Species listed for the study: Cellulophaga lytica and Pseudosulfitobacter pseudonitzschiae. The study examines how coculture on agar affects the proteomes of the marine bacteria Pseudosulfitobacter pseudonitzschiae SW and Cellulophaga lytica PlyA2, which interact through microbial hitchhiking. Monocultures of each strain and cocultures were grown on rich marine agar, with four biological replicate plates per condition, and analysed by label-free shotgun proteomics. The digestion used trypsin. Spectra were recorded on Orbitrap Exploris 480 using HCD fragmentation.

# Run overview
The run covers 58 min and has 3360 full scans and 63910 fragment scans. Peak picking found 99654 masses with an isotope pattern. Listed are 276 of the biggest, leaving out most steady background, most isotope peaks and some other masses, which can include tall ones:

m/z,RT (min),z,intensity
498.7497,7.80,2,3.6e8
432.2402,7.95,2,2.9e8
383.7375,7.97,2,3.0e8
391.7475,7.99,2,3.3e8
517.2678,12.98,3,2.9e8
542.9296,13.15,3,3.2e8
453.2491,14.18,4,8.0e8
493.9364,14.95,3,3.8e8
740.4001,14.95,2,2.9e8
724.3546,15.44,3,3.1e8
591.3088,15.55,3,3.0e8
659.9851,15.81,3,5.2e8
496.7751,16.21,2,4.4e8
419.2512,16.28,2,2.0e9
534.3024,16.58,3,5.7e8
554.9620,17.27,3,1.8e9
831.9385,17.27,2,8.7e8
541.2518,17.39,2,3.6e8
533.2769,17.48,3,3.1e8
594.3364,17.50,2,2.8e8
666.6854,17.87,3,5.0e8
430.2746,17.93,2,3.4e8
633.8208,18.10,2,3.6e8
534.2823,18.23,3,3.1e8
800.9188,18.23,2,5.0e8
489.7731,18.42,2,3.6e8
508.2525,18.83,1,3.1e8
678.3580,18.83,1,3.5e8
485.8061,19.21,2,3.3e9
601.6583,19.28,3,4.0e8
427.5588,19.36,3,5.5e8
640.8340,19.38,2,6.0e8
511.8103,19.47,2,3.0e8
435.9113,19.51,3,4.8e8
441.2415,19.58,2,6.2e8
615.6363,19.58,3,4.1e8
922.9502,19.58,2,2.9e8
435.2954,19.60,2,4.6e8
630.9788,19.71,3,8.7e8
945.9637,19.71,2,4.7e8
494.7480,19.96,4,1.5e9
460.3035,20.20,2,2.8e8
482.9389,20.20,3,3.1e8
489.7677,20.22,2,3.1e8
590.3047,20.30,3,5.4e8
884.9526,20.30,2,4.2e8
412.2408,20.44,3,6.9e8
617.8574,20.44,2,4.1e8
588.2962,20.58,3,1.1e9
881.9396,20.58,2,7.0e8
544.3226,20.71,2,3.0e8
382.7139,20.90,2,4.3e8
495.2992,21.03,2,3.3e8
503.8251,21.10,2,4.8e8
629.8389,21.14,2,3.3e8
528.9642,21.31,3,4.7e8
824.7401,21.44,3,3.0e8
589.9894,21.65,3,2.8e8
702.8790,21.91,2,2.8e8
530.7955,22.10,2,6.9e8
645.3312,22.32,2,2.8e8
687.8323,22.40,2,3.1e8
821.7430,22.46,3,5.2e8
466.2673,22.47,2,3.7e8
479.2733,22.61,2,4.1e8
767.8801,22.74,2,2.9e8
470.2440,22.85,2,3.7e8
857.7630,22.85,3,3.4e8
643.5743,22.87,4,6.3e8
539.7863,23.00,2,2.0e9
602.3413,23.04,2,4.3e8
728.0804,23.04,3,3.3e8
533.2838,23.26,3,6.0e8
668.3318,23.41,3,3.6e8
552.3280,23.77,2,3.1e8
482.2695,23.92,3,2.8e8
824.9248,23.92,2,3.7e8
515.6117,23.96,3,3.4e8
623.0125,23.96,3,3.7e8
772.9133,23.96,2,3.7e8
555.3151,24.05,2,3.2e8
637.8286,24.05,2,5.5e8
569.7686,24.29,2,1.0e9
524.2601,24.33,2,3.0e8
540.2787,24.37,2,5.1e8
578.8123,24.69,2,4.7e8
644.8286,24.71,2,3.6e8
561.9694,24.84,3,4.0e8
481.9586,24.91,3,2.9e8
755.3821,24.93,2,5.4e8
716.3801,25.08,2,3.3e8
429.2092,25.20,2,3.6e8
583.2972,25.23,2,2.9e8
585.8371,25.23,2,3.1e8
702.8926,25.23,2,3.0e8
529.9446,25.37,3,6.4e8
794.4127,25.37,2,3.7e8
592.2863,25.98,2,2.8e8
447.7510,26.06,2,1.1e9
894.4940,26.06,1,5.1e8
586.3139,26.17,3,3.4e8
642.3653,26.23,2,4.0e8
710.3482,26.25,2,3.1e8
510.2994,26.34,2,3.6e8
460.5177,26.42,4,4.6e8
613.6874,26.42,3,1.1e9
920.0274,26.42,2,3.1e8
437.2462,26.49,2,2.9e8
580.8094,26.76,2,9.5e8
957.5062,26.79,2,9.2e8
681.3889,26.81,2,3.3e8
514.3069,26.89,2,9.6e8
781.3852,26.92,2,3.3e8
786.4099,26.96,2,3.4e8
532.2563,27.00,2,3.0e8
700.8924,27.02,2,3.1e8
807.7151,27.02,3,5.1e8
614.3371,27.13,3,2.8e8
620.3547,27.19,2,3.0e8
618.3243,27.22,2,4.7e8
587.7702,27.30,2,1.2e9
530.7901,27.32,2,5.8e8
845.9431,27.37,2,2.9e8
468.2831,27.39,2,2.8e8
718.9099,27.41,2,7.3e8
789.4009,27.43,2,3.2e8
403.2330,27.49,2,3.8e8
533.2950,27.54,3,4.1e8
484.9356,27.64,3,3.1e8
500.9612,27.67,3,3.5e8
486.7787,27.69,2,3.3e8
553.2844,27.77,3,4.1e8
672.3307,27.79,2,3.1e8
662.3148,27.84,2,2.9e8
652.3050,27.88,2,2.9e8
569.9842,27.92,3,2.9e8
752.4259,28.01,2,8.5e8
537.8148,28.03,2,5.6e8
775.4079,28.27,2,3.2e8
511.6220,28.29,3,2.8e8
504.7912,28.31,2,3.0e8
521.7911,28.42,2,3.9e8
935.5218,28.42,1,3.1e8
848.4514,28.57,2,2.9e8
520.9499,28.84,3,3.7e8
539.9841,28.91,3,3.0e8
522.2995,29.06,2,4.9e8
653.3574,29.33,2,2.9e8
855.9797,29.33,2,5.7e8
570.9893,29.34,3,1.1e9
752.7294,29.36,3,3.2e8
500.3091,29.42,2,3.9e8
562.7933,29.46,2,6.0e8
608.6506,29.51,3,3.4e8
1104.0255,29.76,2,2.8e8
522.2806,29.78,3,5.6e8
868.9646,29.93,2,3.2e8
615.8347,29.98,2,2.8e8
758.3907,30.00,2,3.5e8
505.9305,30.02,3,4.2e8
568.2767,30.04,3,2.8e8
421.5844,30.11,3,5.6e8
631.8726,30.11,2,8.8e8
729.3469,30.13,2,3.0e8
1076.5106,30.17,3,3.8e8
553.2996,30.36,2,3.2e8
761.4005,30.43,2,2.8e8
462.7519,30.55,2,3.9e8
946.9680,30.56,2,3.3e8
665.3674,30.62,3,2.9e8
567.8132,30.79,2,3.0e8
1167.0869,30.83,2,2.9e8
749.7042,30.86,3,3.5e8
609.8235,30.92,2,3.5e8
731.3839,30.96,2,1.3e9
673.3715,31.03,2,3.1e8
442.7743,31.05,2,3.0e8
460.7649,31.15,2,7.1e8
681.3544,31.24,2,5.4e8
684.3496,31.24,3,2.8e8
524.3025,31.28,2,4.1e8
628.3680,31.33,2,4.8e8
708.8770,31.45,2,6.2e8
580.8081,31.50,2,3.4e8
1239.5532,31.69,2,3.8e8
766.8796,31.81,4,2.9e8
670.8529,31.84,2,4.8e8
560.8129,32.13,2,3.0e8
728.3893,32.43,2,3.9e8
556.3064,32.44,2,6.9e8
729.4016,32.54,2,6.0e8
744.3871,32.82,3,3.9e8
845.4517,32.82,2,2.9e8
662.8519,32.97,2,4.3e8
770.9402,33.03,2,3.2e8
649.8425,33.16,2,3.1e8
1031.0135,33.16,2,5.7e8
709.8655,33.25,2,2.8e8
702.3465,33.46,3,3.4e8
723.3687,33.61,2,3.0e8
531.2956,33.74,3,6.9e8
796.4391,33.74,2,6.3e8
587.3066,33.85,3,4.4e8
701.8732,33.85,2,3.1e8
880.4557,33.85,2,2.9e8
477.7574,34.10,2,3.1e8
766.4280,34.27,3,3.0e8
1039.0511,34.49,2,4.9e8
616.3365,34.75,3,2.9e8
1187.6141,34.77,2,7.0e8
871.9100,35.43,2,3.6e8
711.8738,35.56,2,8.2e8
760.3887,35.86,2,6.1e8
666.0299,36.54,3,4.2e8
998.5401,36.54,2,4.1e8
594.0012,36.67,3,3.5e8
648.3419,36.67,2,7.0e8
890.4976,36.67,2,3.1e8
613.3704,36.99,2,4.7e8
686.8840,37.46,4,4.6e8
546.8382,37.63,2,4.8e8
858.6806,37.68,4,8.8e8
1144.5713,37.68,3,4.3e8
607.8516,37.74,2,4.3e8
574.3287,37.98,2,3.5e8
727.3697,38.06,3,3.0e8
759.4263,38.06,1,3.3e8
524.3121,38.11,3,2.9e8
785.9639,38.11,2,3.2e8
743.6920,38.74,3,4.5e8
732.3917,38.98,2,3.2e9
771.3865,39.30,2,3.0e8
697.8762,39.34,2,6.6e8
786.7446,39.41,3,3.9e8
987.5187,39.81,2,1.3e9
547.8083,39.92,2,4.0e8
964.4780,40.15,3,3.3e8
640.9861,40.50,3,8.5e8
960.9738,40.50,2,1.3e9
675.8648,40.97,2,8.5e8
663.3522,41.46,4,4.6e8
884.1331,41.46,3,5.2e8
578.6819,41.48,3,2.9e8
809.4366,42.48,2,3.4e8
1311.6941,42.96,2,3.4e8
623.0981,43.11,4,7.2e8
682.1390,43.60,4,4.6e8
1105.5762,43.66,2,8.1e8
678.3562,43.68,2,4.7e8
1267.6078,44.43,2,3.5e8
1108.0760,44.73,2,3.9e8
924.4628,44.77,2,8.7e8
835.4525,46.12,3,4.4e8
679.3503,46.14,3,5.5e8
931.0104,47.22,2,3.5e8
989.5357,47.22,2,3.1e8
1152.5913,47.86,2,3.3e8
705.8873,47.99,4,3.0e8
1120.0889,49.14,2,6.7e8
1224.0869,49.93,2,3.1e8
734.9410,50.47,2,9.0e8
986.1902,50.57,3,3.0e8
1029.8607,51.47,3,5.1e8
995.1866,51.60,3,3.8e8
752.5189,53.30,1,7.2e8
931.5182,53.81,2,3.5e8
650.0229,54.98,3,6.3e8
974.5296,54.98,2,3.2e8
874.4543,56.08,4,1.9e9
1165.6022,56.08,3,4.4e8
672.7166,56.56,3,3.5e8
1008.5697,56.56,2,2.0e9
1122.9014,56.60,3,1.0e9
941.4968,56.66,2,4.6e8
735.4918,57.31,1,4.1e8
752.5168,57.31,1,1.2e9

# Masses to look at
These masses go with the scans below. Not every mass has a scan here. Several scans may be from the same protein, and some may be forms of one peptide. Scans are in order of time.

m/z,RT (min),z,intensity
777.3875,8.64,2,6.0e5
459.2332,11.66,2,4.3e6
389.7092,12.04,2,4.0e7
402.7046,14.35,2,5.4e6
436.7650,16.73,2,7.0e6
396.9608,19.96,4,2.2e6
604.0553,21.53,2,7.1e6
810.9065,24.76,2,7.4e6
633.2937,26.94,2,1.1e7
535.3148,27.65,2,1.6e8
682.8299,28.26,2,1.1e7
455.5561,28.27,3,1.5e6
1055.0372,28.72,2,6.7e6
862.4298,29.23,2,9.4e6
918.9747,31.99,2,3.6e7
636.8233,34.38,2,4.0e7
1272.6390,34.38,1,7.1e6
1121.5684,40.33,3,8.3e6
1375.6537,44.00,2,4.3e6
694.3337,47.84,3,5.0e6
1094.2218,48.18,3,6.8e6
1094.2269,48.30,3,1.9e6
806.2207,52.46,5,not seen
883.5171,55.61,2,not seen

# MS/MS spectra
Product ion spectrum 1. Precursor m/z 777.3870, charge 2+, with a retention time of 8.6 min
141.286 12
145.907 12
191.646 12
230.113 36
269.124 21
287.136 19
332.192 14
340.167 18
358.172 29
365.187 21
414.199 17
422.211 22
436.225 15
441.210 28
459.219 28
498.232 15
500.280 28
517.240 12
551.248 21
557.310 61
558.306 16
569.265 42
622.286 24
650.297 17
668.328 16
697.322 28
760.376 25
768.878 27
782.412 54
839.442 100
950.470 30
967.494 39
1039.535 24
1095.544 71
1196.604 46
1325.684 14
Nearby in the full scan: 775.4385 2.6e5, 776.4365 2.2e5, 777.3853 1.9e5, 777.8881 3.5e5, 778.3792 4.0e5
Peptide call: GATGATGAQGPQGPAGQK [0.99]
Source protein: Collagen triple helix repeat-containing protein (Celly_0516, F0RA22)
What each peak is: 230.113 (b3) | 269.124 (b4-H2O) | 287.136 (b4) | 332.192 (y3) | 340.167 (b5-H2O) | 358.172 (b5) | 441.210 (b6-H2O) | 459.219 (b6) | 498.232 (b7-H2O) | 500.280 (y5) | 557.310 (y6) | 569.265 (b8-H2O) | 668.328 (y7-NH3) | 697.322 (b9-H2O) | 768.878 (precursor-NH3++) | 782.412 (y8) | 839.442 (y9) | 950.470 (y10-NH3) | 967.494 (y10) | 1095.544 (y12) | 1196.604 (y13)

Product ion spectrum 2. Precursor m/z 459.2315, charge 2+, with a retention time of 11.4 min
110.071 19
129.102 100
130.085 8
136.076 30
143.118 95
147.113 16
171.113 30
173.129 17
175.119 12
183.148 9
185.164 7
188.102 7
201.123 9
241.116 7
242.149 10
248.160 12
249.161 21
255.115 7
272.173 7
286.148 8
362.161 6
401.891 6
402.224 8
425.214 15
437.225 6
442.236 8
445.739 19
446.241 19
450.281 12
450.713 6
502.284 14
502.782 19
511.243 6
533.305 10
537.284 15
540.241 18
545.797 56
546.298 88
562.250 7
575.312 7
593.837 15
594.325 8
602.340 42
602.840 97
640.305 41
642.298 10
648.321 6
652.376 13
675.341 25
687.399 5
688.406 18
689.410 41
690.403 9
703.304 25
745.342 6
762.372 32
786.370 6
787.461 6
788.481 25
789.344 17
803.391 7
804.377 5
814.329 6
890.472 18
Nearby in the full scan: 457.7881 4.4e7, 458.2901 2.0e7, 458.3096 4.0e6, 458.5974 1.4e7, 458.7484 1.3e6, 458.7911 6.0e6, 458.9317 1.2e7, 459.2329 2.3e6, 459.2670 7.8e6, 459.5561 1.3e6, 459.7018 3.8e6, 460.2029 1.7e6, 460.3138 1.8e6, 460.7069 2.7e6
Peptide call: KFMSNYK [0.90]
Source protein: Uncharacterized protein (Celly_0039, F0RFD2)
What each peak is: 129.102 (y1-H2O) | 130.085 (y1-NH3) | 136.076 (imm Y) | 147.113 (y1) | 450.713 (precursor-NH3++) | 511.243 (y4) | 642.298 (y5)

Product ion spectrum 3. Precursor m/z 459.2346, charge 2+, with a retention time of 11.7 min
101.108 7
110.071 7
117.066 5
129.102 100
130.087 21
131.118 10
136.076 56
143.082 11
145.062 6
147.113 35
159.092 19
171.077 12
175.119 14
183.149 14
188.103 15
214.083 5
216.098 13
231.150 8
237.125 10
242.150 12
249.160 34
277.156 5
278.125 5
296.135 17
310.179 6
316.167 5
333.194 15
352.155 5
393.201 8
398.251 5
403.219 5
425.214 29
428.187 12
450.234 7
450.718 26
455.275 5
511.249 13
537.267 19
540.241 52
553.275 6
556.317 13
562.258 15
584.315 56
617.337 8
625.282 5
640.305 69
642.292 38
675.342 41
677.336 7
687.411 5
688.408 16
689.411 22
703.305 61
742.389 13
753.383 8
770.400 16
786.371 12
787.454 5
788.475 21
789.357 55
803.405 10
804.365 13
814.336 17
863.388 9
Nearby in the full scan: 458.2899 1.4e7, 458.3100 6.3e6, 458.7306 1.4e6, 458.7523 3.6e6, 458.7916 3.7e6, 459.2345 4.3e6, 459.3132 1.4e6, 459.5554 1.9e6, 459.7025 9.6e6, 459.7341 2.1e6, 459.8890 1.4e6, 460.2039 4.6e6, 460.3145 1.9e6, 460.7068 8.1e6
Same precursor as scan 2 and at about the same time. Shared peaks include scan 2's y1, y4 and y5.
Peptide call: KFMSNYK [0.95]
Source protein: Uncharacterized protein (Celly_0039, F0RFD2)
What each peak is: 101.108 (a1) | 129.102 (y1-H2O) | 130.087 (y1-NH3) | 136.076 (imm Y) | 147.113 (y1) | 296.135 (b5-NH3++) | 310.179 (y2) | 450.234 (precursor-H2O++) | 450.718 (precursor-NH3++) | 511.249 (y4) | 642.292 (y5) | 789.357 (y6)

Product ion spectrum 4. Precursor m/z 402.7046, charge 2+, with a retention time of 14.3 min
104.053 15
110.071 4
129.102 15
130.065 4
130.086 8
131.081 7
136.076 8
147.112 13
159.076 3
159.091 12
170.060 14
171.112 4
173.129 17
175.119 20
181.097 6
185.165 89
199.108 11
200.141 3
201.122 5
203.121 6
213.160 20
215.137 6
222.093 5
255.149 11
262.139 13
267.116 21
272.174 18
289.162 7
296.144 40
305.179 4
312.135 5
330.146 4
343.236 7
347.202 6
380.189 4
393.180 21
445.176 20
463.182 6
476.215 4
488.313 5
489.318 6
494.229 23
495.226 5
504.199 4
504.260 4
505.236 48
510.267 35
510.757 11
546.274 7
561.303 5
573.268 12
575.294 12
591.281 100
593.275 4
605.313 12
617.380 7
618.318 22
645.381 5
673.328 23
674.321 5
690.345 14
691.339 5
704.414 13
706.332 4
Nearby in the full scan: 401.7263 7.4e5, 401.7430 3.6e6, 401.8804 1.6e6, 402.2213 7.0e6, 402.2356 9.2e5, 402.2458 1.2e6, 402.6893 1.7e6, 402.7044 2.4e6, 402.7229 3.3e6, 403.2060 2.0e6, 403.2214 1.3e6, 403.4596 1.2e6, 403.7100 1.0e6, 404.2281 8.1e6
Peptide call: no peptide assigned

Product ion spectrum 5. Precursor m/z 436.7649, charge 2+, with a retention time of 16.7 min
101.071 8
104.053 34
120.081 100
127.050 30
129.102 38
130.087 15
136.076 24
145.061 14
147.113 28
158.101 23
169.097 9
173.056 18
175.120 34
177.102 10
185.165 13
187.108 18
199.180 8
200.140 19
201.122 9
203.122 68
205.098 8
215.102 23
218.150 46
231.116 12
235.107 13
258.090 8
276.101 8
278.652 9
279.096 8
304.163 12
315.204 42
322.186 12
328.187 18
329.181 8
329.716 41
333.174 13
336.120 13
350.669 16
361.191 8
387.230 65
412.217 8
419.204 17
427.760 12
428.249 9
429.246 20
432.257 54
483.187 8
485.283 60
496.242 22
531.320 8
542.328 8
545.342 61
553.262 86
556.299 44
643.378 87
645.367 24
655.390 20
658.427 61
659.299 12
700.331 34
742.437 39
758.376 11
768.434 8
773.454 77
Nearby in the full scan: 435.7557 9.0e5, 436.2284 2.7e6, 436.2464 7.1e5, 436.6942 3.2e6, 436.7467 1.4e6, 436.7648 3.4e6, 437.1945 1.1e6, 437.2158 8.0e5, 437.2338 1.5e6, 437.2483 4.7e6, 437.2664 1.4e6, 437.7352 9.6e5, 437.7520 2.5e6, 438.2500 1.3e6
Peptide call: DVLKAQAK [0.30]
Source protein: Glyoxalase-related protein domain-containing protein (SULPSESMR1_01061, A0A221JZ81, Pseudosulfitobacter pseudonitzschiae), if the peptide is right
What each peak is: 101.071 (imm Q) | 129.102 (y1-H2O) | 130.087 (y1-NH3) | 147.113 (y1) | 187.108 (a2) | 200.140 (y2-H2O) | 201.122 (y2-NH3) | 215.102 (b2) | 218.150 (y2) | 328.187 (b3) | 329.181 (y3-NH3) | 329.716 (y6++) | 427.760 (precursor-H2O++) | 428.249 (precursor-NH3++) | 545.342 (y5) | 658.427 (y6)
Probable second peptide in the scan: GDFGYDAK (2+), giving 173.056 (b2) | 333.174 (y3) | 496.242 (y4) | 553.262 (y5) | 700.331 (y6)

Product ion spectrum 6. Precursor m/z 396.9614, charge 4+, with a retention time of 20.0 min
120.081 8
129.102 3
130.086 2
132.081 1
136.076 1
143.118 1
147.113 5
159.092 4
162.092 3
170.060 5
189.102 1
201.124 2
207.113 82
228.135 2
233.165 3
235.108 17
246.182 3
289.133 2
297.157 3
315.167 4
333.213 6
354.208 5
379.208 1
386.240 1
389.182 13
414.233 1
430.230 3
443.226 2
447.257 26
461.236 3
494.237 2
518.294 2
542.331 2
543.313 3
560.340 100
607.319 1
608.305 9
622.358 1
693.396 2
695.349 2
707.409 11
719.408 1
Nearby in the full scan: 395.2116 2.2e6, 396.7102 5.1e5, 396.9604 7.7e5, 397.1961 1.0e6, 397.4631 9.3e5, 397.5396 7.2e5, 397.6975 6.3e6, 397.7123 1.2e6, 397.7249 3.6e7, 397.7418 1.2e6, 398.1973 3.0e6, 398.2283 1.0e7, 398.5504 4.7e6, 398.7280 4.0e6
Peptide call: no peptide assigned

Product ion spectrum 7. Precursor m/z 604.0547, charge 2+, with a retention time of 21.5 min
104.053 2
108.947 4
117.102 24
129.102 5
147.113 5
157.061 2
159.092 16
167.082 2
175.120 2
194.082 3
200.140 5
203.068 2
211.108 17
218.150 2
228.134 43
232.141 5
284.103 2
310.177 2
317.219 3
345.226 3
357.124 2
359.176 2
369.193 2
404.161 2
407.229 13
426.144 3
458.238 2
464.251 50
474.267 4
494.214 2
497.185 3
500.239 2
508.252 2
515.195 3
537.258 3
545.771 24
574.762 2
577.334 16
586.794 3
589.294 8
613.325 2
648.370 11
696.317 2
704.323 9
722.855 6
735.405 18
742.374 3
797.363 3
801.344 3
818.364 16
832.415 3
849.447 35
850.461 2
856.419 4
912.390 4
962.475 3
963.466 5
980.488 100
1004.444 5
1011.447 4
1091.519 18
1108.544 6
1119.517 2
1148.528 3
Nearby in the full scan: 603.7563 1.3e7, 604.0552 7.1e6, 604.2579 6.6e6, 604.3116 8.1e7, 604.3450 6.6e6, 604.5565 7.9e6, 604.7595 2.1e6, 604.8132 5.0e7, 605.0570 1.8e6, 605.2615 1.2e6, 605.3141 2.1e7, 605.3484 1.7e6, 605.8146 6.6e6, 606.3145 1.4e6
Peptide call: no peptide assigned
Some peaks fit a peptide that may have been co-isolated: VQMNSAIGPYK (2+), giving 147.113 (y1) | 228.134 (b2) | 310.177 (y2) | 359.176 (b3) | 407.229 (y3) | 464.251 (y4) | 577.334 (y5) | 648.370 (y6) | 735.405 (y7) | 849.447 (y8) | 980.488 (y9) | 1108.544 (y10)

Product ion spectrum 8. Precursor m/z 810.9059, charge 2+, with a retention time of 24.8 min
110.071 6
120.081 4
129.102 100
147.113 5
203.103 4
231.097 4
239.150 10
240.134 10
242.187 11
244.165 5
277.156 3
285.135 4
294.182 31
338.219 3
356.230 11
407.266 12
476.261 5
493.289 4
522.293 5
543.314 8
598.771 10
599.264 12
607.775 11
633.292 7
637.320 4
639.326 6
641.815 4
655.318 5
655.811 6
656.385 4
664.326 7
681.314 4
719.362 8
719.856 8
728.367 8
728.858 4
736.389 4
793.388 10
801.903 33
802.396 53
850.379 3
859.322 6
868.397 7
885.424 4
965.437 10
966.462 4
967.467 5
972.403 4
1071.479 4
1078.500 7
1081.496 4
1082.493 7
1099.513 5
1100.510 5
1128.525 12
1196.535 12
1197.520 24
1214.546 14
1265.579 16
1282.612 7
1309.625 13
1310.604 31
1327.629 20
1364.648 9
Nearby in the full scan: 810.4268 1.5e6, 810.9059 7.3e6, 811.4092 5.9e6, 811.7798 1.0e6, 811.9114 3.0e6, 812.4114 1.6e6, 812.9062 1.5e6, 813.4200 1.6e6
Peptide call: QKVHYNDVDDLKF [0.99]
Source protein: DoxX family protein (Celly_2322, F0RGF1)
What each peak is: 110.071 (imm H) | 120.081 (imm F) | 239.150 (b2-H2O) | 240.134 (b2-NH3) | 242.187 (int LK) | 277.156 (y2-NH3) | 294.182 (y2) | 338.219 (b3-H2O) | 356.230 (b3) | 407.266 (y3) | 476.261 (b4-NH3) | 493.289 (b4) | 522.293 (y4) | 598.771 (b10-H2O++) | 599.264 (b10-NH3++) | 607.775 (b10++) | 633.292 (y10++) | 637.320 (y5) | 639.326 (b5-NH3) | 655.318 (b11-H2O++) | 655.811 (b11-NH3++) | 719.362 (y6-NH3) | 719.856 (b12-NH3++) | 728.367 (b12++) | 736.389 (y6) | 801.903 (precursor-H2O++) | 802.396 (precursor-NH3++) | 868.397 (b7-NH3) | 885.424 (b7) | 967.467 (b8-NH3) | 1082.493 (b9-NH3) | 1099.513 (b9) | 1100.510 (b9 M+1) | 1128.525 (y9) | 1196.535 (b10-H2O) | 1197.520 (b10-NH3) | 1214.546 (b10) | 1265.579 (y10) | 1309.625 (b11-H2O) | 1310.604 (b11-NH3) | 1327.629 (b11) | 1364.648 (y11)

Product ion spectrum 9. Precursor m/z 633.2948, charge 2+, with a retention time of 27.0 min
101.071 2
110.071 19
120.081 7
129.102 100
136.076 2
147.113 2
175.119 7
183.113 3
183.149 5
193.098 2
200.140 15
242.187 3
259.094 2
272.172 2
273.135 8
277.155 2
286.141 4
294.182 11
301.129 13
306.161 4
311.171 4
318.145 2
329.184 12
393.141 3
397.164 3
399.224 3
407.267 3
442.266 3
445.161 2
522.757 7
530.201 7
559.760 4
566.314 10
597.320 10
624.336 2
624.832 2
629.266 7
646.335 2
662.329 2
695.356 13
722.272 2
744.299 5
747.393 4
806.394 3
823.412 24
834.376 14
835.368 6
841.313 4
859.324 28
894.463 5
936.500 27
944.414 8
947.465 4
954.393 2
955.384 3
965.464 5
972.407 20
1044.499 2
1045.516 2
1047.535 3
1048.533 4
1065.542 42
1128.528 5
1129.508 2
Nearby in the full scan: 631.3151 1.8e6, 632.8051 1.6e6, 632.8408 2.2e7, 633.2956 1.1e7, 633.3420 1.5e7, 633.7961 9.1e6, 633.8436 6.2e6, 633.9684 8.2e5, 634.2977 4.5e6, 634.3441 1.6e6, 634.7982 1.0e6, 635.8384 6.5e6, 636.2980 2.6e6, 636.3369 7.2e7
Relative to scan 8, the neutral mass is about 355.22 Da lighter. Shared peaks include that scan's y2, y3 and y9. Moved by the same mass: that scan's b7 to 530.201 (b4 here), b9 to 744.299 (b6 here), b10 to 859.324 (b7 here), b11 to 972.407 (b8 here).
Peptide call: HYNDVDDLKF [0.99]
Source protein: DoxX family protein (Celly_2322, F0RGF1)
What each peak is: 110.071 (imm H) | 120.081 (imm F) | 136.076 (imm Y) | 273.135 (a2) | 277.155 (y2-NH3) | 294.182 (y2) | 301.129 (b2) | 393.141 (int YND) | 397.164 (b3-H2O) | 407.267 (y3) | 445.161 (int DVDD) | 530.201 (b4) | 629.266 (b5) | 744.299 (b6) | 834.376 (y7-NH3) | 841.313 (b7-H2O) | 859.324 (b7) | 944.414 (a8) | 947.465 (y8-H2O) | 954.393 (b8-H2O) | 955.384 (b8-NH3) | 965.464 (y8) | 972.407 (b8) | 1128.528 (y9)

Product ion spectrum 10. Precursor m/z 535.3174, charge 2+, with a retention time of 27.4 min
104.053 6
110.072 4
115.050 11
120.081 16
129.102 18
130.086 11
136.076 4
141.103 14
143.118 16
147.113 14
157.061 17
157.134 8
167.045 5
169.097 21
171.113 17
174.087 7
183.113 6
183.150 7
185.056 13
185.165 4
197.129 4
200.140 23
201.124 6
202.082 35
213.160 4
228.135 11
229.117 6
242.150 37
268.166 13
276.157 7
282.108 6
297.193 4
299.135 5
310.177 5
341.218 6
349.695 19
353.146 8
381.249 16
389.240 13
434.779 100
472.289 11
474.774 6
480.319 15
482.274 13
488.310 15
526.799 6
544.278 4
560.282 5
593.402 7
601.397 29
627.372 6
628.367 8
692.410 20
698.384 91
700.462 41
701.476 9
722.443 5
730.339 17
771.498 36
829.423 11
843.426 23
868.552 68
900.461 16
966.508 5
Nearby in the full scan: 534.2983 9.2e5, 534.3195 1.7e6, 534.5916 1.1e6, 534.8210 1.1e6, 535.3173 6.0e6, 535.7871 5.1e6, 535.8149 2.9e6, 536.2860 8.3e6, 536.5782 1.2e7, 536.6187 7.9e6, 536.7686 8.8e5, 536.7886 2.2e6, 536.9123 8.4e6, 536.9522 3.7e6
Peptide call: SNPAVLVLEK [0.99]
Source protein: DoxX family protein (Celly_2322, F0RGF1)
What each peak is: 129.102 (y1-H2O) | 130.086 (y1-NH3) | 141.103 (int PA-CO) | 147.113 (y1) | 169.097 (int PA) | 174.087 (a2) | 185.056 (b2-NH3) | 185.165 (int VL-CO) | 202.082 (b2) | 213.160 (int VL) | 268.166 (int PAV) | 276.157 (y2) | 282.108 (b3-NH3) | 299.135 (b3) | 353.146 (b4-NH3) | 381.249 (int PAVL) | 389.240 (y3) | 434.779 (y8++) | 480.319 (int PAVLV) | 488.310 (y4) | 526.799 (precursor-NH3++) | 593.402 (int PAVLVL) | 601.397 (y5) | 700.462 (y6) | 771.498 (y7) | 868.552 (y8)
Probable second peptide in the scan: GLAMPESPIR (2+), giving 171.113 (b2) | 242.150 (b3) | 472.289 (y4) | 698.384 (y6) | 829.423 (y7) | 900.461 (y8)

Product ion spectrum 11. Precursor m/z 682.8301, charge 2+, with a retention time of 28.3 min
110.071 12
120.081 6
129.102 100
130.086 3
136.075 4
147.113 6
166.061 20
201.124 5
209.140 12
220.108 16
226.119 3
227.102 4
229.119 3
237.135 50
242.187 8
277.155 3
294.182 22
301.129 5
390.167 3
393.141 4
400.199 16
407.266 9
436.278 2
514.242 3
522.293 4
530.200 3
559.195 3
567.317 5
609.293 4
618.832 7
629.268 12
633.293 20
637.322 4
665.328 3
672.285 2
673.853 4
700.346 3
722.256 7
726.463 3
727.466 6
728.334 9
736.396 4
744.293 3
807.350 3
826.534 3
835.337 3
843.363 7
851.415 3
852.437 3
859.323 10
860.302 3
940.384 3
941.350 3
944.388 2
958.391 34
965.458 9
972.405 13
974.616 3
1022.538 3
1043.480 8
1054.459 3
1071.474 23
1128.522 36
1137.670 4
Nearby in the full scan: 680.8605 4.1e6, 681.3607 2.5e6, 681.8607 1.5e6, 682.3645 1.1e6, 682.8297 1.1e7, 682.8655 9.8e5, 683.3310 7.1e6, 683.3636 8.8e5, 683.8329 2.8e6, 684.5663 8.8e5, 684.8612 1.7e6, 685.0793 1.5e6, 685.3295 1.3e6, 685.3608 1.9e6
Against scan 9, this peptide measures about 99.07 Da heavier. Recurring here: that scan's y2, y3, y8 and y9. Shifted by that mass: scan 9's b2 to 400.199 (b3 here), b4 to 629.268 (b5 here), b5 to 728.334 (b6 here), b6 to 843.363 (b7 here), b7 to 958.391 (b8 here).
Peptide call: VHYNDVDDLKF [0.99]
Source protein: DoxX family protein (Celly_2322, F0RGF1)
What each peak is: 110.071 (imm H) | 120.081 (imm F) | 136.075 (imm Y) | 201.124 (int DL-CO) | 209.140 (a2) | 229.119 (int DL) | 237.135 (b2) | 242.187 (int LK) | 277.155 (y2-NH3) | 294.182 (y2) | 301.129 (int HY) | 393.141 (int YND) | 400.199 (b3) | 407.266 (y3) | 514.242 (b4) | 522.293 (y4) | 530.200 (int HYND) | 629.268 (b5) | 633.293 (y10++) | 637.322 (y5) | 700.346 (a6) | 728.334 (b6) | 736.396 (y6) | 843.363 (b7) | 851.415 (y7) | 940.384 (b8-H2O) | 958.391 (b8) | 965.458 (y8) | 1043.480 (a9) | 1054.459 (b9-NH3) | 1071.474 (b9) | 1128.522 (y9)

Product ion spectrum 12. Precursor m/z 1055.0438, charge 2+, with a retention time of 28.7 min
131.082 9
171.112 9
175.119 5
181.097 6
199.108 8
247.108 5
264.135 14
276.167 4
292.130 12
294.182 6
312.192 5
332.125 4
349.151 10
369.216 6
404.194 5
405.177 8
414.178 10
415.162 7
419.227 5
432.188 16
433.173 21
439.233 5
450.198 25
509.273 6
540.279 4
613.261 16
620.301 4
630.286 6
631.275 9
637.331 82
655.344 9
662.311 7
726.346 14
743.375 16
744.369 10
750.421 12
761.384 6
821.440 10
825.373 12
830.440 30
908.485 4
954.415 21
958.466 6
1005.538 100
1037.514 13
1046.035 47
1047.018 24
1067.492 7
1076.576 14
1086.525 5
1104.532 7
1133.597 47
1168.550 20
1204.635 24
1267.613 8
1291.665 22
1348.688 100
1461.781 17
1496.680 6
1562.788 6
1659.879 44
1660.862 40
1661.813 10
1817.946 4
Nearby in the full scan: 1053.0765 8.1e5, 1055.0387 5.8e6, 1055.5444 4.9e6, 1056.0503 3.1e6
Peptide call: QYGTPTIGSAGAPSALPTYTR [0.90]
Source protein: Collagen triple helix repeat-containing protein (Celly_0516, F0RA22)
What each peak is: 175.119 (y1) | 181.097 (int TP-H2O) | 199.108 (int TP) | 264.135 (a2) | 276.167 (y2) | 292.130 (b2) | 294.182 (int PTI-H2O) | 312.192 (int PTI) | 332.125 (b3-NH3) | 349.151 (b3) | 369.216 (int PTIG) | 432.188 (b4-H2O) | 433.173 (b4-NH3) | 439.233 (y3) | 450.198 (b4) | 540.279 (y4) | 620.301 (y5-NH3) | 630.286 (b6-H2O) | 631.275 (b6-NH3) | 637.331 (y5) | 743.375 (b7-H2O) | 750.421 (y6) | 761.384 (b7) | 830.440 (y17++) | 908.485 (y8) | 958.466 (b10-H2O) | 1005.538 (y9) | 1046.035 (precursor-H2O++) | 1076.576 (y10) | 1086.525 (b12-H2O) | 1104.532 (b12) | 1133.597 (y11) | 1204.635 (y12) | 1291.665 (y13) | 1348.688 (y14) | 1461.781 (y15) | 1659.879 (y17) | 1817.946 (y19)
Probable second peptide in the scan: GILGGSENDVTIEYNESNAK (2+), giving 171.112 (b2) | 419.227 (y4) | 662.311 (y6) | 825.373 (y7) | 954.415 (y8) | 1168.550 (y10) | 1267.613 (y11) | 1496.680 (y13)

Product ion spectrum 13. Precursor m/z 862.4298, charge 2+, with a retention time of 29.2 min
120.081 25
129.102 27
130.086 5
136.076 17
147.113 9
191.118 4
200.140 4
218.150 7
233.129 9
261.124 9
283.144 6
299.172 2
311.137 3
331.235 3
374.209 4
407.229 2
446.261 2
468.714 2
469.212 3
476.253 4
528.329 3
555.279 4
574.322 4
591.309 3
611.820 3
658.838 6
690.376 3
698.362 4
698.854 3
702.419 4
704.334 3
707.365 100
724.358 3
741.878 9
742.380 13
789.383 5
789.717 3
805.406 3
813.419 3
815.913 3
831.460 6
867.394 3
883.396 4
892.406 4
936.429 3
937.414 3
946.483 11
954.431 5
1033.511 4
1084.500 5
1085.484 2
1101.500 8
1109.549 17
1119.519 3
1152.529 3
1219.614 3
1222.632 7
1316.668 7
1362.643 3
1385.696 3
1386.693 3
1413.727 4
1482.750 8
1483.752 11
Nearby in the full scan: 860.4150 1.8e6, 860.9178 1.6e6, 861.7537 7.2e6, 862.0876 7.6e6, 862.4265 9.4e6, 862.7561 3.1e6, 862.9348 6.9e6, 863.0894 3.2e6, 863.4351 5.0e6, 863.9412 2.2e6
Peptide call: FYPPSVEVDVATNGTK [0.99]
Source protein: Collagen triple helix repeat-containing protein (Celly_0516, F0RA22)
What each peak is: 120.081 (imm F) | 129.102 (y1-H2O) | 130.086 (y1-NH3) | 136.076 (imm Y) | 147.113 (y1) | 233.129 (int YP-CO) | 261.124 (int YP) | 283.144 (a2) | 311.137 (b2) | 591.309 (y6) | 658.838 (y13++) | 690.376 (y7) | 698.362 (y14-H2O++) | 698.854 (y14-NH3++) | 707.365 (y14++) | 805.406 (y8) | 1033.511 (y10) | 1219.614 (y12) | 1316.668 (y13) | 1413.727 (y14)

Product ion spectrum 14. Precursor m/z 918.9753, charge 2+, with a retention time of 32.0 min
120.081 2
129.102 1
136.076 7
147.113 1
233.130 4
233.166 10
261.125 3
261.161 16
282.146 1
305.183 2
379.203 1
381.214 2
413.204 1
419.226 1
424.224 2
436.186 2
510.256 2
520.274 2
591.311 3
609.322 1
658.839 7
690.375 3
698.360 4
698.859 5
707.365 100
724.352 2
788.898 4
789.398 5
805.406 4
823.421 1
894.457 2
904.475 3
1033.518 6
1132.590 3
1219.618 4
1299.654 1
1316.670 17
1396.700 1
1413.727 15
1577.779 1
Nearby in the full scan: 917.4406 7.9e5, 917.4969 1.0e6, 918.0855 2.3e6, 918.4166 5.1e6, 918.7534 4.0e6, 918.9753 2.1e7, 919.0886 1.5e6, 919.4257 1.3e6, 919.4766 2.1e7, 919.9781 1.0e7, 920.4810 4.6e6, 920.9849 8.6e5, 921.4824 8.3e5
Compared with scan 13, the neutral mass is about 113.09 Da heavier. The peaks in common include scan 13's y7, y8, y10, y12, y13, y13++, y14 and y14++. Shifted by that mass: scan 13's b2 to 424.224 (b3 here).
Peptide call: IFYPPSVEVDVATNGTK [0.99]
Source protein: Collagen triple helix repeat-containing protein (Celly_0516, F0RA22)
What each peak is: 120.081 (imm F) | 129.102 (y1-H2O) | 136.076 (imm Y) | 147.113 (y1) | 233.130 (int YP-CO) | 233.166 (a2) | 261.125 (int YP) | 261.161 (b2) | 282.146 (int PPS) | 305.183 (y3) | 381.214 (int PPSV) | 413.204 (int PSVE) | 419.226 (y4) | 424.224 (b3) | 510.256 (int PPSVE) | 520.274 (y5) | 591.311 (y6) | 609.322 (int PPSVEV) | 658.839 (y13++) | 690.375 (y7) | 698.360 (y14-H2O++) | 698.859 (y14-NH3++) | 707.365 (y14++) | 788.898 (y15++) | 789.398 (y15++ M+1) | 805.406 (y8) | 904.475 (y9) | 1033.518 (y10) | 1132.590 (y11) | 1219.618 (y12) | 1299.654 (b12-H2O) | 1316.670 (y13) | 1396.700 (y14-NH3) | 1413.727 (y14)

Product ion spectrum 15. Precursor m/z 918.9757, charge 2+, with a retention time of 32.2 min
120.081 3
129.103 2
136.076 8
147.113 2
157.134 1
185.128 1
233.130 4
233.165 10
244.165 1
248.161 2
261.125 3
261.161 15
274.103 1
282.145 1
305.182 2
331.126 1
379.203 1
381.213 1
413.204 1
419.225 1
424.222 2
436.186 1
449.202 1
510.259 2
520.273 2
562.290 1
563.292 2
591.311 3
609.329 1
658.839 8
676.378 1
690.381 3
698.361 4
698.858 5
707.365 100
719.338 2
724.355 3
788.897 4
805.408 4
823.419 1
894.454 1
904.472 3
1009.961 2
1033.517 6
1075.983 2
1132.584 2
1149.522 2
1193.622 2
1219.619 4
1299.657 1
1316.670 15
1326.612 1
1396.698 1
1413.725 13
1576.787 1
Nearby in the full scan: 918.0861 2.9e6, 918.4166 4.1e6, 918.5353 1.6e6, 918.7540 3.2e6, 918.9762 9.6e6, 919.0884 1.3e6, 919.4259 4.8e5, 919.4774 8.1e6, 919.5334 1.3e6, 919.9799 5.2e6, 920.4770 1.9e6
Same precursor as scan 14 and at about the same time. Recurring here: scan 14's y10, y11, y12, y13, y13++, y14, y14++ and y15++.
Peptide call: IFYPPSVEVDVATNGTK [0.99]
Source protein: Collagen triple helix repeat-containing protein (Celly_0516, F0RA22)
What each peak is: 120.081 (imm F) | 129.103 (y1-H2O) | 136.076 (imm Y) | 147.113 (y1) | 233.130 (int YP-CO) | 233.165 (a2) | 248.161 (y2) | 261.125 (int YP) | 261.161 (b2) | 282.145 (int PPS) | 305.182 (y3) | 381.213 (int PPSV) | 413.204 (int PSVE) | 419.225 (y4) | 424.222 (b3) | 510.259 (int PPSVE) | 520.273 (y5) | 591.311 (y6) | 609.329 (int PPSVEV) | 658.839 (y13++) | 690.381 (y7) | 698.361 (y14-H2O++) | 698.858 (y14-NH3++) | 707.365 (y14++) | 788.897 (y15++) | 805.408 (y8) | 904.472 (y9) | 1033.517 (y10) | 1132.584 (y11) | 1219.619 (y12) | 1299.657 (b12-H2O) | 1316.670 (y13) | 1396.698 (y14-NH3) | 1413.725 (y14) | 1576.787 (y15)

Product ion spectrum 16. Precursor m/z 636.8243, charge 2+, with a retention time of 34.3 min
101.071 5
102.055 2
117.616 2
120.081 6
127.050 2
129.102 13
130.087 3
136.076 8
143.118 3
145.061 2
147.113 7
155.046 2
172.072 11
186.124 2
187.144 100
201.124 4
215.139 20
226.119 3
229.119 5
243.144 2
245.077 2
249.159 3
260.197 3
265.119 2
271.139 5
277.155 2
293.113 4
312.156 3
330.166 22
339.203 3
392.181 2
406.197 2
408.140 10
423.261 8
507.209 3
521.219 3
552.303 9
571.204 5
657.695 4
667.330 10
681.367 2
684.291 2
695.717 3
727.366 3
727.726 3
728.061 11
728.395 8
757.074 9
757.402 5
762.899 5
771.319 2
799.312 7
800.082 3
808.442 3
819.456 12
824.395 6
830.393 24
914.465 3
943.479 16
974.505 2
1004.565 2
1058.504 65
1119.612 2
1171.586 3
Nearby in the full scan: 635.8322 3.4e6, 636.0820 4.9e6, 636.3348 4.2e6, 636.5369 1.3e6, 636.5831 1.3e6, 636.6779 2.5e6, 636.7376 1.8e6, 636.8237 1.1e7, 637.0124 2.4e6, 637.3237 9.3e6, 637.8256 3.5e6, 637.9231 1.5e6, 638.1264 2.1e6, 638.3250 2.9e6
Peptide call: TLDLYDEYIK [0.99]
Source protein: Collagen triple helix repeat-containing protein (Celly_0516, F0RA22)
What each peak is: 102.055 (imm E) | 129.102 (y1-H2O) | 130.087 (y1-NH3) | 136.076 (imm Y) | 147.113 (y1) | 187.144 (a2) | 201.124 (int LD-CO) | 215.139 (b2) | 229.119 (int LD) | 245.077 (int DE) | 249.159 (int LY-CO) | 260.197 (y2) | 265.119 (int EY-CO) | 277.155 (int LY) | 293.113 (int EY) | 312.156 (b3-H2O) | 330.166 (b3) | 392.181 (int DLY) | 406.197 (int EYI) | 408.140 (int YDE) | 423.261 (y3) | 507.209 (int DLYD) | 552.303 (y4) | 571.204 (int YDEY) | 667.330 (y5) | 830.393 (y6) | 943.479 (y7) | 1058.504 (y8) | 1171.586 (y9)

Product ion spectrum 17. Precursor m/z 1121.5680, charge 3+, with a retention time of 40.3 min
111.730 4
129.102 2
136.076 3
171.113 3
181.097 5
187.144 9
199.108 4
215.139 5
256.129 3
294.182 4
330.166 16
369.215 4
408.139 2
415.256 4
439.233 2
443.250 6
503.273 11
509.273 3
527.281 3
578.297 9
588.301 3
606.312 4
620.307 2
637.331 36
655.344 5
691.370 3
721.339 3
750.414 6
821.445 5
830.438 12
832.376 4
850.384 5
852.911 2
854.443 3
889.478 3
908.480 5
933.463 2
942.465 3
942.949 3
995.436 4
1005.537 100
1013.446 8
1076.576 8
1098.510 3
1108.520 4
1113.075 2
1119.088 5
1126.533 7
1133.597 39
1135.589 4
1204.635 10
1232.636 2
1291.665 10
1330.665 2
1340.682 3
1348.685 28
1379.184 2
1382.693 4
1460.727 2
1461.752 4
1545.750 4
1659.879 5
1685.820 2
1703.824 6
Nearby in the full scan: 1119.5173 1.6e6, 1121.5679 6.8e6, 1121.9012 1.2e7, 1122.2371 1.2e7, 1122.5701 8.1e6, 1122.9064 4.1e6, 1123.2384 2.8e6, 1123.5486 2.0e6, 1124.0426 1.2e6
Relative to scan 12, the neutral mass is about 1253.61 Da heavier. Recurring here: that scan's y9, y10, y11, y12, y13, y14, y17 and y17++. Moved by the same mass: that scan's b2 to 1545.750 (b12 here), b4 to 1703.824 (b14 here).
Peptide call: TLDLYDEYIKQYGTPTIGSAGAPSALPTYTR [0.99]
Source protein: Collagen triple helix repeat-containing protein (Celly_0516, F0RA22)
What each peak is: 136.076 (imm Y) | 171.113 (int IG) | 181.097 (int TP-H2O) | 187.144 (a2) | 199.108 (int TP) | 215.139 (b2) | 256.129 (int GTP) | 330.166 (b3) | 369.215 (int PTIG) | 408.139 (int YDE) | 415.256 (a4) | 439.233 (y3) | 443.250 (b4) | 503.273 (y9++) | 527.281 (int PTIGSA) | 588.301 (b5-H2O) | 606.312 (b5) | 620.307 (y5-NH3) | 637.331 (y5) | 721.339 (b6) | 750.414 (y6) | 821.445 (y7) | 830.438 (y17++) | 832.376 (b7-H2O) | 850.384 (b7) | 908.480 (y8) | 942.465 (b16-H2O++) | 942.949 (b16-NH3++) | 995.436 (b8-H2O) | 1005.537 (y9) | 1013.446 (b8) | 1076.576 (y10) | 1108.520 (b9-H2O) | 1119.088 (y22++) | 1126.533 (b9) | 1133.597 (y11) | 1204.635 (y12) | 1291.665 (y13) | 1330.665 (y14-H2O) | 1348.685 (y14) | 1379.184 (y26++) | 1382.693 (b11) | 1460.727 (y27++) | 1545.750 (b12) | 1659.879 (y17) | 1685.820 (b14-H2O) | 1703.824 (b14)

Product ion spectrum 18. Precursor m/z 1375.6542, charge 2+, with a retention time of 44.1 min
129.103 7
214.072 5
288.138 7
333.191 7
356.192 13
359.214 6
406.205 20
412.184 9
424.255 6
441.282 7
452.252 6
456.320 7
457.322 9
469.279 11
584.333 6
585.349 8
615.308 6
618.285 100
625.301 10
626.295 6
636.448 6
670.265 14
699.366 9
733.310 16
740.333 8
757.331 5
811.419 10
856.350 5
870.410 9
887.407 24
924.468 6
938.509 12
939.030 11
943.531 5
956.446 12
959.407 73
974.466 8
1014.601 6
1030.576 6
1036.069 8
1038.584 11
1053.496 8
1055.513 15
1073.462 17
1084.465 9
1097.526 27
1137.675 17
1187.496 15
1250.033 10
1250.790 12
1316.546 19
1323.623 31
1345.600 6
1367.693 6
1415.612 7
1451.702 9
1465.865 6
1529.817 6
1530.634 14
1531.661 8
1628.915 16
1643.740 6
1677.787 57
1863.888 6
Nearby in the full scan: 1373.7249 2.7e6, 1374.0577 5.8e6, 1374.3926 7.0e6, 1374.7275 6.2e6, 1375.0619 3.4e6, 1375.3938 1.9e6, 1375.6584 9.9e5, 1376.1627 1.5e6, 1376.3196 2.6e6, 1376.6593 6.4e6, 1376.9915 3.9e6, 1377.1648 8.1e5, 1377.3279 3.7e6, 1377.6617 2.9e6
Peptide call: IGANITEGMSVPEGAPEPIFDYEWK [0.99]
Source protein: DoxX family protein (Celly_2322, F0RGF1)
What each peak is: 129.103 (y1-H2O) | 333.191 (y2) | 356.192 (b4) | 441.282 (a5) | 452.252 (b5-NH3) | 469.279 (b5) | 625.301 (y4) | 699.366 (b7) | 740.333 (y5) | 870.410 (b9-NH3) | 887.407 (y6) | 956.446 (b10-H2O) | 974.466 (b10) | 1055.513 (b11-H2O) | 1097.526 (y8) | 1323.623 (y10) | 1451.702 (y12) | 1677.787 (y14) | 1863.888 (b19)
Probable second peptide in the scan: VMGVLDPVKVVITNYPEGQEEWLDVENNPEDPDSGSR (3+), giving 288.138 (b3) | 406.205 (y4) | 618.285 (y6) | 733.310 (y7) | 959.407 (y9) | 1137.675 (b11) | 1187.496 (y11) | 1316.546 (y12) | 1415.612 (y13) | 1530.634 (y14) | 1628.915 (b15)

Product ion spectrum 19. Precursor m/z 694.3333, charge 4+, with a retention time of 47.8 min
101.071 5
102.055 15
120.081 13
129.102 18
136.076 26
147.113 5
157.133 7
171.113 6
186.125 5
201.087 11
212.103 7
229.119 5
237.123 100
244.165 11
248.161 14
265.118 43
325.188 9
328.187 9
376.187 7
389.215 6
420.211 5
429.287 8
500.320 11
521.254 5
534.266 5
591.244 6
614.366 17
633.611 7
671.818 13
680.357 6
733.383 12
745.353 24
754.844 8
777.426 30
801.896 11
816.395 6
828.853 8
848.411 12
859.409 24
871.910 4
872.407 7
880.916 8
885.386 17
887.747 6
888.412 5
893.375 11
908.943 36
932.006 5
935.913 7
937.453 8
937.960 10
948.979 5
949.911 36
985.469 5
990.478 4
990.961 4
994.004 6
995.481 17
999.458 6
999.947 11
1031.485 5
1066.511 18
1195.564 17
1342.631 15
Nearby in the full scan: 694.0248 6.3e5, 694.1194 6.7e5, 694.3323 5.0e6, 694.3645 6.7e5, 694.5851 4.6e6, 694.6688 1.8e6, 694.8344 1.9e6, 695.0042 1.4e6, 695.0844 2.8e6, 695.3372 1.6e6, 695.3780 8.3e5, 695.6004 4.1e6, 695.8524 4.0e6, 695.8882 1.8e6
Peptide call: unidentified
Some peaks fit a peptide that may have been co-isolated: TYVDLFFEAFDANKGDTK (3+), giving 147.113 (y1) | 248.161 (y2) | 265.118 (b2) | 420.211 (y4) | 733.383 (y7) | 848.411 (y8) | 995.481 (y9) | 1066.511 (y10) | 1195.564 (y11) | 1342.631 (y12)

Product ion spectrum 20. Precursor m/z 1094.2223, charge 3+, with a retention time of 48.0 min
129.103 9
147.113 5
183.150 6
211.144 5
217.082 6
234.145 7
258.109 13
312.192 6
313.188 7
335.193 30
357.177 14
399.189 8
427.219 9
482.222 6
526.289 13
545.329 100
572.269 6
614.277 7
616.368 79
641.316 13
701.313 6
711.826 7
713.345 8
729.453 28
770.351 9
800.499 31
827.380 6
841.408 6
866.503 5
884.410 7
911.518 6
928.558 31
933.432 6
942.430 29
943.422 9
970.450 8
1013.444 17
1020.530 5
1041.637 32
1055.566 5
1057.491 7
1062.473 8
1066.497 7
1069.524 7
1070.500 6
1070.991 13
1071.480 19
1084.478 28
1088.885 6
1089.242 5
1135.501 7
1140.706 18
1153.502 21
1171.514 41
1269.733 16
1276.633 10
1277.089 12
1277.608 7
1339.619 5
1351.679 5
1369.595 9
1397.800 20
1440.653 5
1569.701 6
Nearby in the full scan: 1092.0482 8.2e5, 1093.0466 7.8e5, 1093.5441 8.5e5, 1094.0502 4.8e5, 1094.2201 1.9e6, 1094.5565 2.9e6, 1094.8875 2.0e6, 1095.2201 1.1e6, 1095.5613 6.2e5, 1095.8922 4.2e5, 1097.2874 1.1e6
Peptide call: TPIDVDEGGEASPTAETNVQEVIQAIAPITSK [0.98]
Source protein: Collagen triple helix repeat-containing protein (Celly_0516, F0RA22)
What each peak is: 129.103 (y1-H2O) | 147.113 (y1) | 183.150 (int PI-CO) | 211.144 (int PI) | 234.145 (y2) | 258.109 (int QE) | 312.192 (b3) | 313.188 (int IQA) | 335.193 (y3) | 357.177 (int VQE) | 399.189 (int PTAE) | 427.219 (b4) | 526.289 (b5) | 545.329 (y5) | 614.277 (int PTAETN) | 616.368 (y6) | 641.316 (b6) | 729.453 (y7) | 770.351 (b7) | 800.499 (y8) | 827.380 (b8) | 884.410 (b9) | 911.518 (y9-NH3) | 928.558 (y9) | 1013.444 (b10) | 1041.637 (y10) | 1055.566 (y20++) | 1084.478 (b11) | 1140.706 (y11) | 1153.502 (b12-H2O) | 1171.514 (b12) | 1269.733 (y12) | 1397.800 (y13) | 1440.653 (b15) | 1569.701 (b16)

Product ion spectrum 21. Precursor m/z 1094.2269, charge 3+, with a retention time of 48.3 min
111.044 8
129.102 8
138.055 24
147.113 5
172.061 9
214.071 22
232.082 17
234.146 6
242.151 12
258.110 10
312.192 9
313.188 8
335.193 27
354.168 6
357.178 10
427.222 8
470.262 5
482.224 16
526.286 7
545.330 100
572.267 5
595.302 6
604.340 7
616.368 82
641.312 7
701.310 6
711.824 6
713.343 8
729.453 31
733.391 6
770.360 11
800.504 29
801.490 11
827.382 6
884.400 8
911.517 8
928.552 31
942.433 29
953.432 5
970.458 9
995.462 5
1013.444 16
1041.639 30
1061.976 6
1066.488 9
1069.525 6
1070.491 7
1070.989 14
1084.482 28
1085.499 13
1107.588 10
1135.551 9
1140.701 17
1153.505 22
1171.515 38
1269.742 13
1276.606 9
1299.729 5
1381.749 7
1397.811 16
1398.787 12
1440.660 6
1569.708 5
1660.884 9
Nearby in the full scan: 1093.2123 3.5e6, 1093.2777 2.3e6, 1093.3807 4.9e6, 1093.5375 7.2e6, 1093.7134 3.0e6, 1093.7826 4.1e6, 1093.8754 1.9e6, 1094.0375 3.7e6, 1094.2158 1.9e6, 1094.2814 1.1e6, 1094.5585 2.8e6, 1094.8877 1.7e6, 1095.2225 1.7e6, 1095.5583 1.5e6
The same precursor as scan 20 and at about the same time. Shared peaks include scan 20's y5, y6, y7, y9, y10, y11, y12 and y13.
Peptide call: TPIDVDEGGEASPTAETNVQEVIQAIAPITSK [0.98]
Source protein: Collagen triple helix repeat-containing protein (Celly_0516, F0RA22)
What each peak is: 129.102 (y1-H2O) | 147.113 (y1) | 234.146 (y2) | 242.151 (int IQ) | 258.110 (int QE) | 312.192 (b3) | 313.188 (int IQA) | 335.193 (y3) | 357.178 (int VQE) | 427.222 (b4) | 470.262 (int QEVI) | 526.286 (b5) | 545.330 (y5) | 616.368 (y6) | 641.312 (b6) | 729.453 (y7) | 770.360 (b7) | 827.382 (b8) | 884.400 (b9) | 911.517 (y9-NH3) | 928.552 (y9) | 1013.444 (b10) | 1041.639 (y10) | 1084.482 (b11) | 1140.701 (y11) | 1153.505 (b12-H2O) | 1171.515 (b12) | 1269.742 (y12) | 1397.811 (y13) | 1440.660 (b15) | 1569.708 (b16)

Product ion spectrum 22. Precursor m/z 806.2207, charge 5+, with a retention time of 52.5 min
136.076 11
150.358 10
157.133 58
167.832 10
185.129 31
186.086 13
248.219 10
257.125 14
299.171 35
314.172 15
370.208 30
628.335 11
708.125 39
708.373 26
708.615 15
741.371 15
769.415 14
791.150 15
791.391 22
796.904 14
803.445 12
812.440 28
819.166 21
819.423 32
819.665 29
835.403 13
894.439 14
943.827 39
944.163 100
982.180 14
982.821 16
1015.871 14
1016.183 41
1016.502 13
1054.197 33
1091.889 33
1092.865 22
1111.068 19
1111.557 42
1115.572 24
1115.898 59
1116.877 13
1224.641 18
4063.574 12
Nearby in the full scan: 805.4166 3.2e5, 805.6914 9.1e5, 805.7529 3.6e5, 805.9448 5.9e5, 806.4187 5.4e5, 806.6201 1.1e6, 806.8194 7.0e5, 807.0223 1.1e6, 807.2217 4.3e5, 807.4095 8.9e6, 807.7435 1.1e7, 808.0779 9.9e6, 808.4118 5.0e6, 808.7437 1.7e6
Peptide call: no peptide assigned

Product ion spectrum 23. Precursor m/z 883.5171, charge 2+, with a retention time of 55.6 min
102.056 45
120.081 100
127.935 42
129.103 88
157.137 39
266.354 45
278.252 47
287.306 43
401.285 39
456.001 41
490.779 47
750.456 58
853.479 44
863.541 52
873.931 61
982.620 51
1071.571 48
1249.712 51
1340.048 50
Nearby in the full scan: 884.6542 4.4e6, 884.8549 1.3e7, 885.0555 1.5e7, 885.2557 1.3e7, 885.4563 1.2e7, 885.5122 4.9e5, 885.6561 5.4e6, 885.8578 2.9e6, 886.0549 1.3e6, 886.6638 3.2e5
Peptide call: no reliable match

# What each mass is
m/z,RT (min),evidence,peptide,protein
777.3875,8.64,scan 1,GATGATGAQGPQGPAGQK,Collagen triple helix repeat-containing protein (F0RA22)
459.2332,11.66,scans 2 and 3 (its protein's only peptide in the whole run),KFMSNYK,Uncharacterized protein (F0RFD2) (rests on one peptide)
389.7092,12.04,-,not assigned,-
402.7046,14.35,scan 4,not assigned,-
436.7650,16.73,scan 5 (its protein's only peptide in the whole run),DVLKAQAK (only a guess),"Glyoxalase-related protein domain-containing protein (A0A221JZ81), if the peptide is right (rests on one peptide)"
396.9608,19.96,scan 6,not assigned,-
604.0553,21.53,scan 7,not assigned,-
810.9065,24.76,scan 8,QKVHYNDVDDLKF,DoxX family protein (F0RGF1)
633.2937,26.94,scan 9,HYNDVDDLKF,DoxX family protein (F0RGF1)
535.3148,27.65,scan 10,SNPAVLVLEK,DoxX family protein (F0RGF1)
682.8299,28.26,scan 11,VHYNDVDDLKF,DoxX family protein (F0RGF1)
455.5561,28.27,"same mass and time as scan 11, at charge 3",VHYNDVDDLKF,DoxX family protein (F0RGF1)
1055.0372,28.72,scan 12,QYGTPTIGSAGAPSALPTYTR,Collagen triple helix repeat-containing protein (F0RA22)
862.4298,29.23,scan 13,FYPPSVEVDVATNGTK,Collagen triple helix repeat-containing protein (F0RA22)
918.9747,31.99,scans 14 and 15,IFYPPSVEVDVATNGTK,Collagen triple helix repeat-containing protein (F0RA22)
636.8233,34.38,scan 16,TLDLYDEYIK,Collagen triple helix repeat-containing protein (F0RA22)
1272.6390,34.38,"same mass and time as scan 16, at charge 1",TLDLYDEYIK,Collagen triple helix repeat-containing protein (F0RA22)
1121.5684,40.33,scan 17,TLDLYDEYIKQYGTPTIGSAGAPSALPTYTR,Collagen triple helix repeat-containing protein (F0RA22)
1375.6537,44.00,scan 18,IGANITEGMSVPEGAPEPIFDYEWK,DoxX family protein (F0RGF1)
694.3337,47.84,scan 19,not assigned,-
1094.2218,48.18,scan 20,TPIDVDEGGEASPTAETNVQEVIQAIAPITSK,Collagen triple helix repeat-containing protein (F0RA22)
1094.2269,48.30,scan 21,TPIDVDEGGEASPTAETNVQEVIQAIAPITSK,Collagen triple helix repeat-containing protein (F0RA22)
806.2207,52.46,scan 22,not assigned,-
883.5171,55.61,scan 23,not assigned,-

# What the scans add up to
- Scans 1, 12, 13, 14, 15, 16, 17, 20 and 21: 7 peptides of Collagen triple helix repeat-containing protein (Celly_0516, F0RA22). These scans cover residues 1484-1501, 1587-1618 and 1622-1669 of its 1719 residues.
- Scans 8, 9, 10, 11 and 18: 5 peptides of DoxX family protein (Celly_2322, F0RGF1). These scans cover residues 182-206, 338-347 and 352-364 of its 364 residues.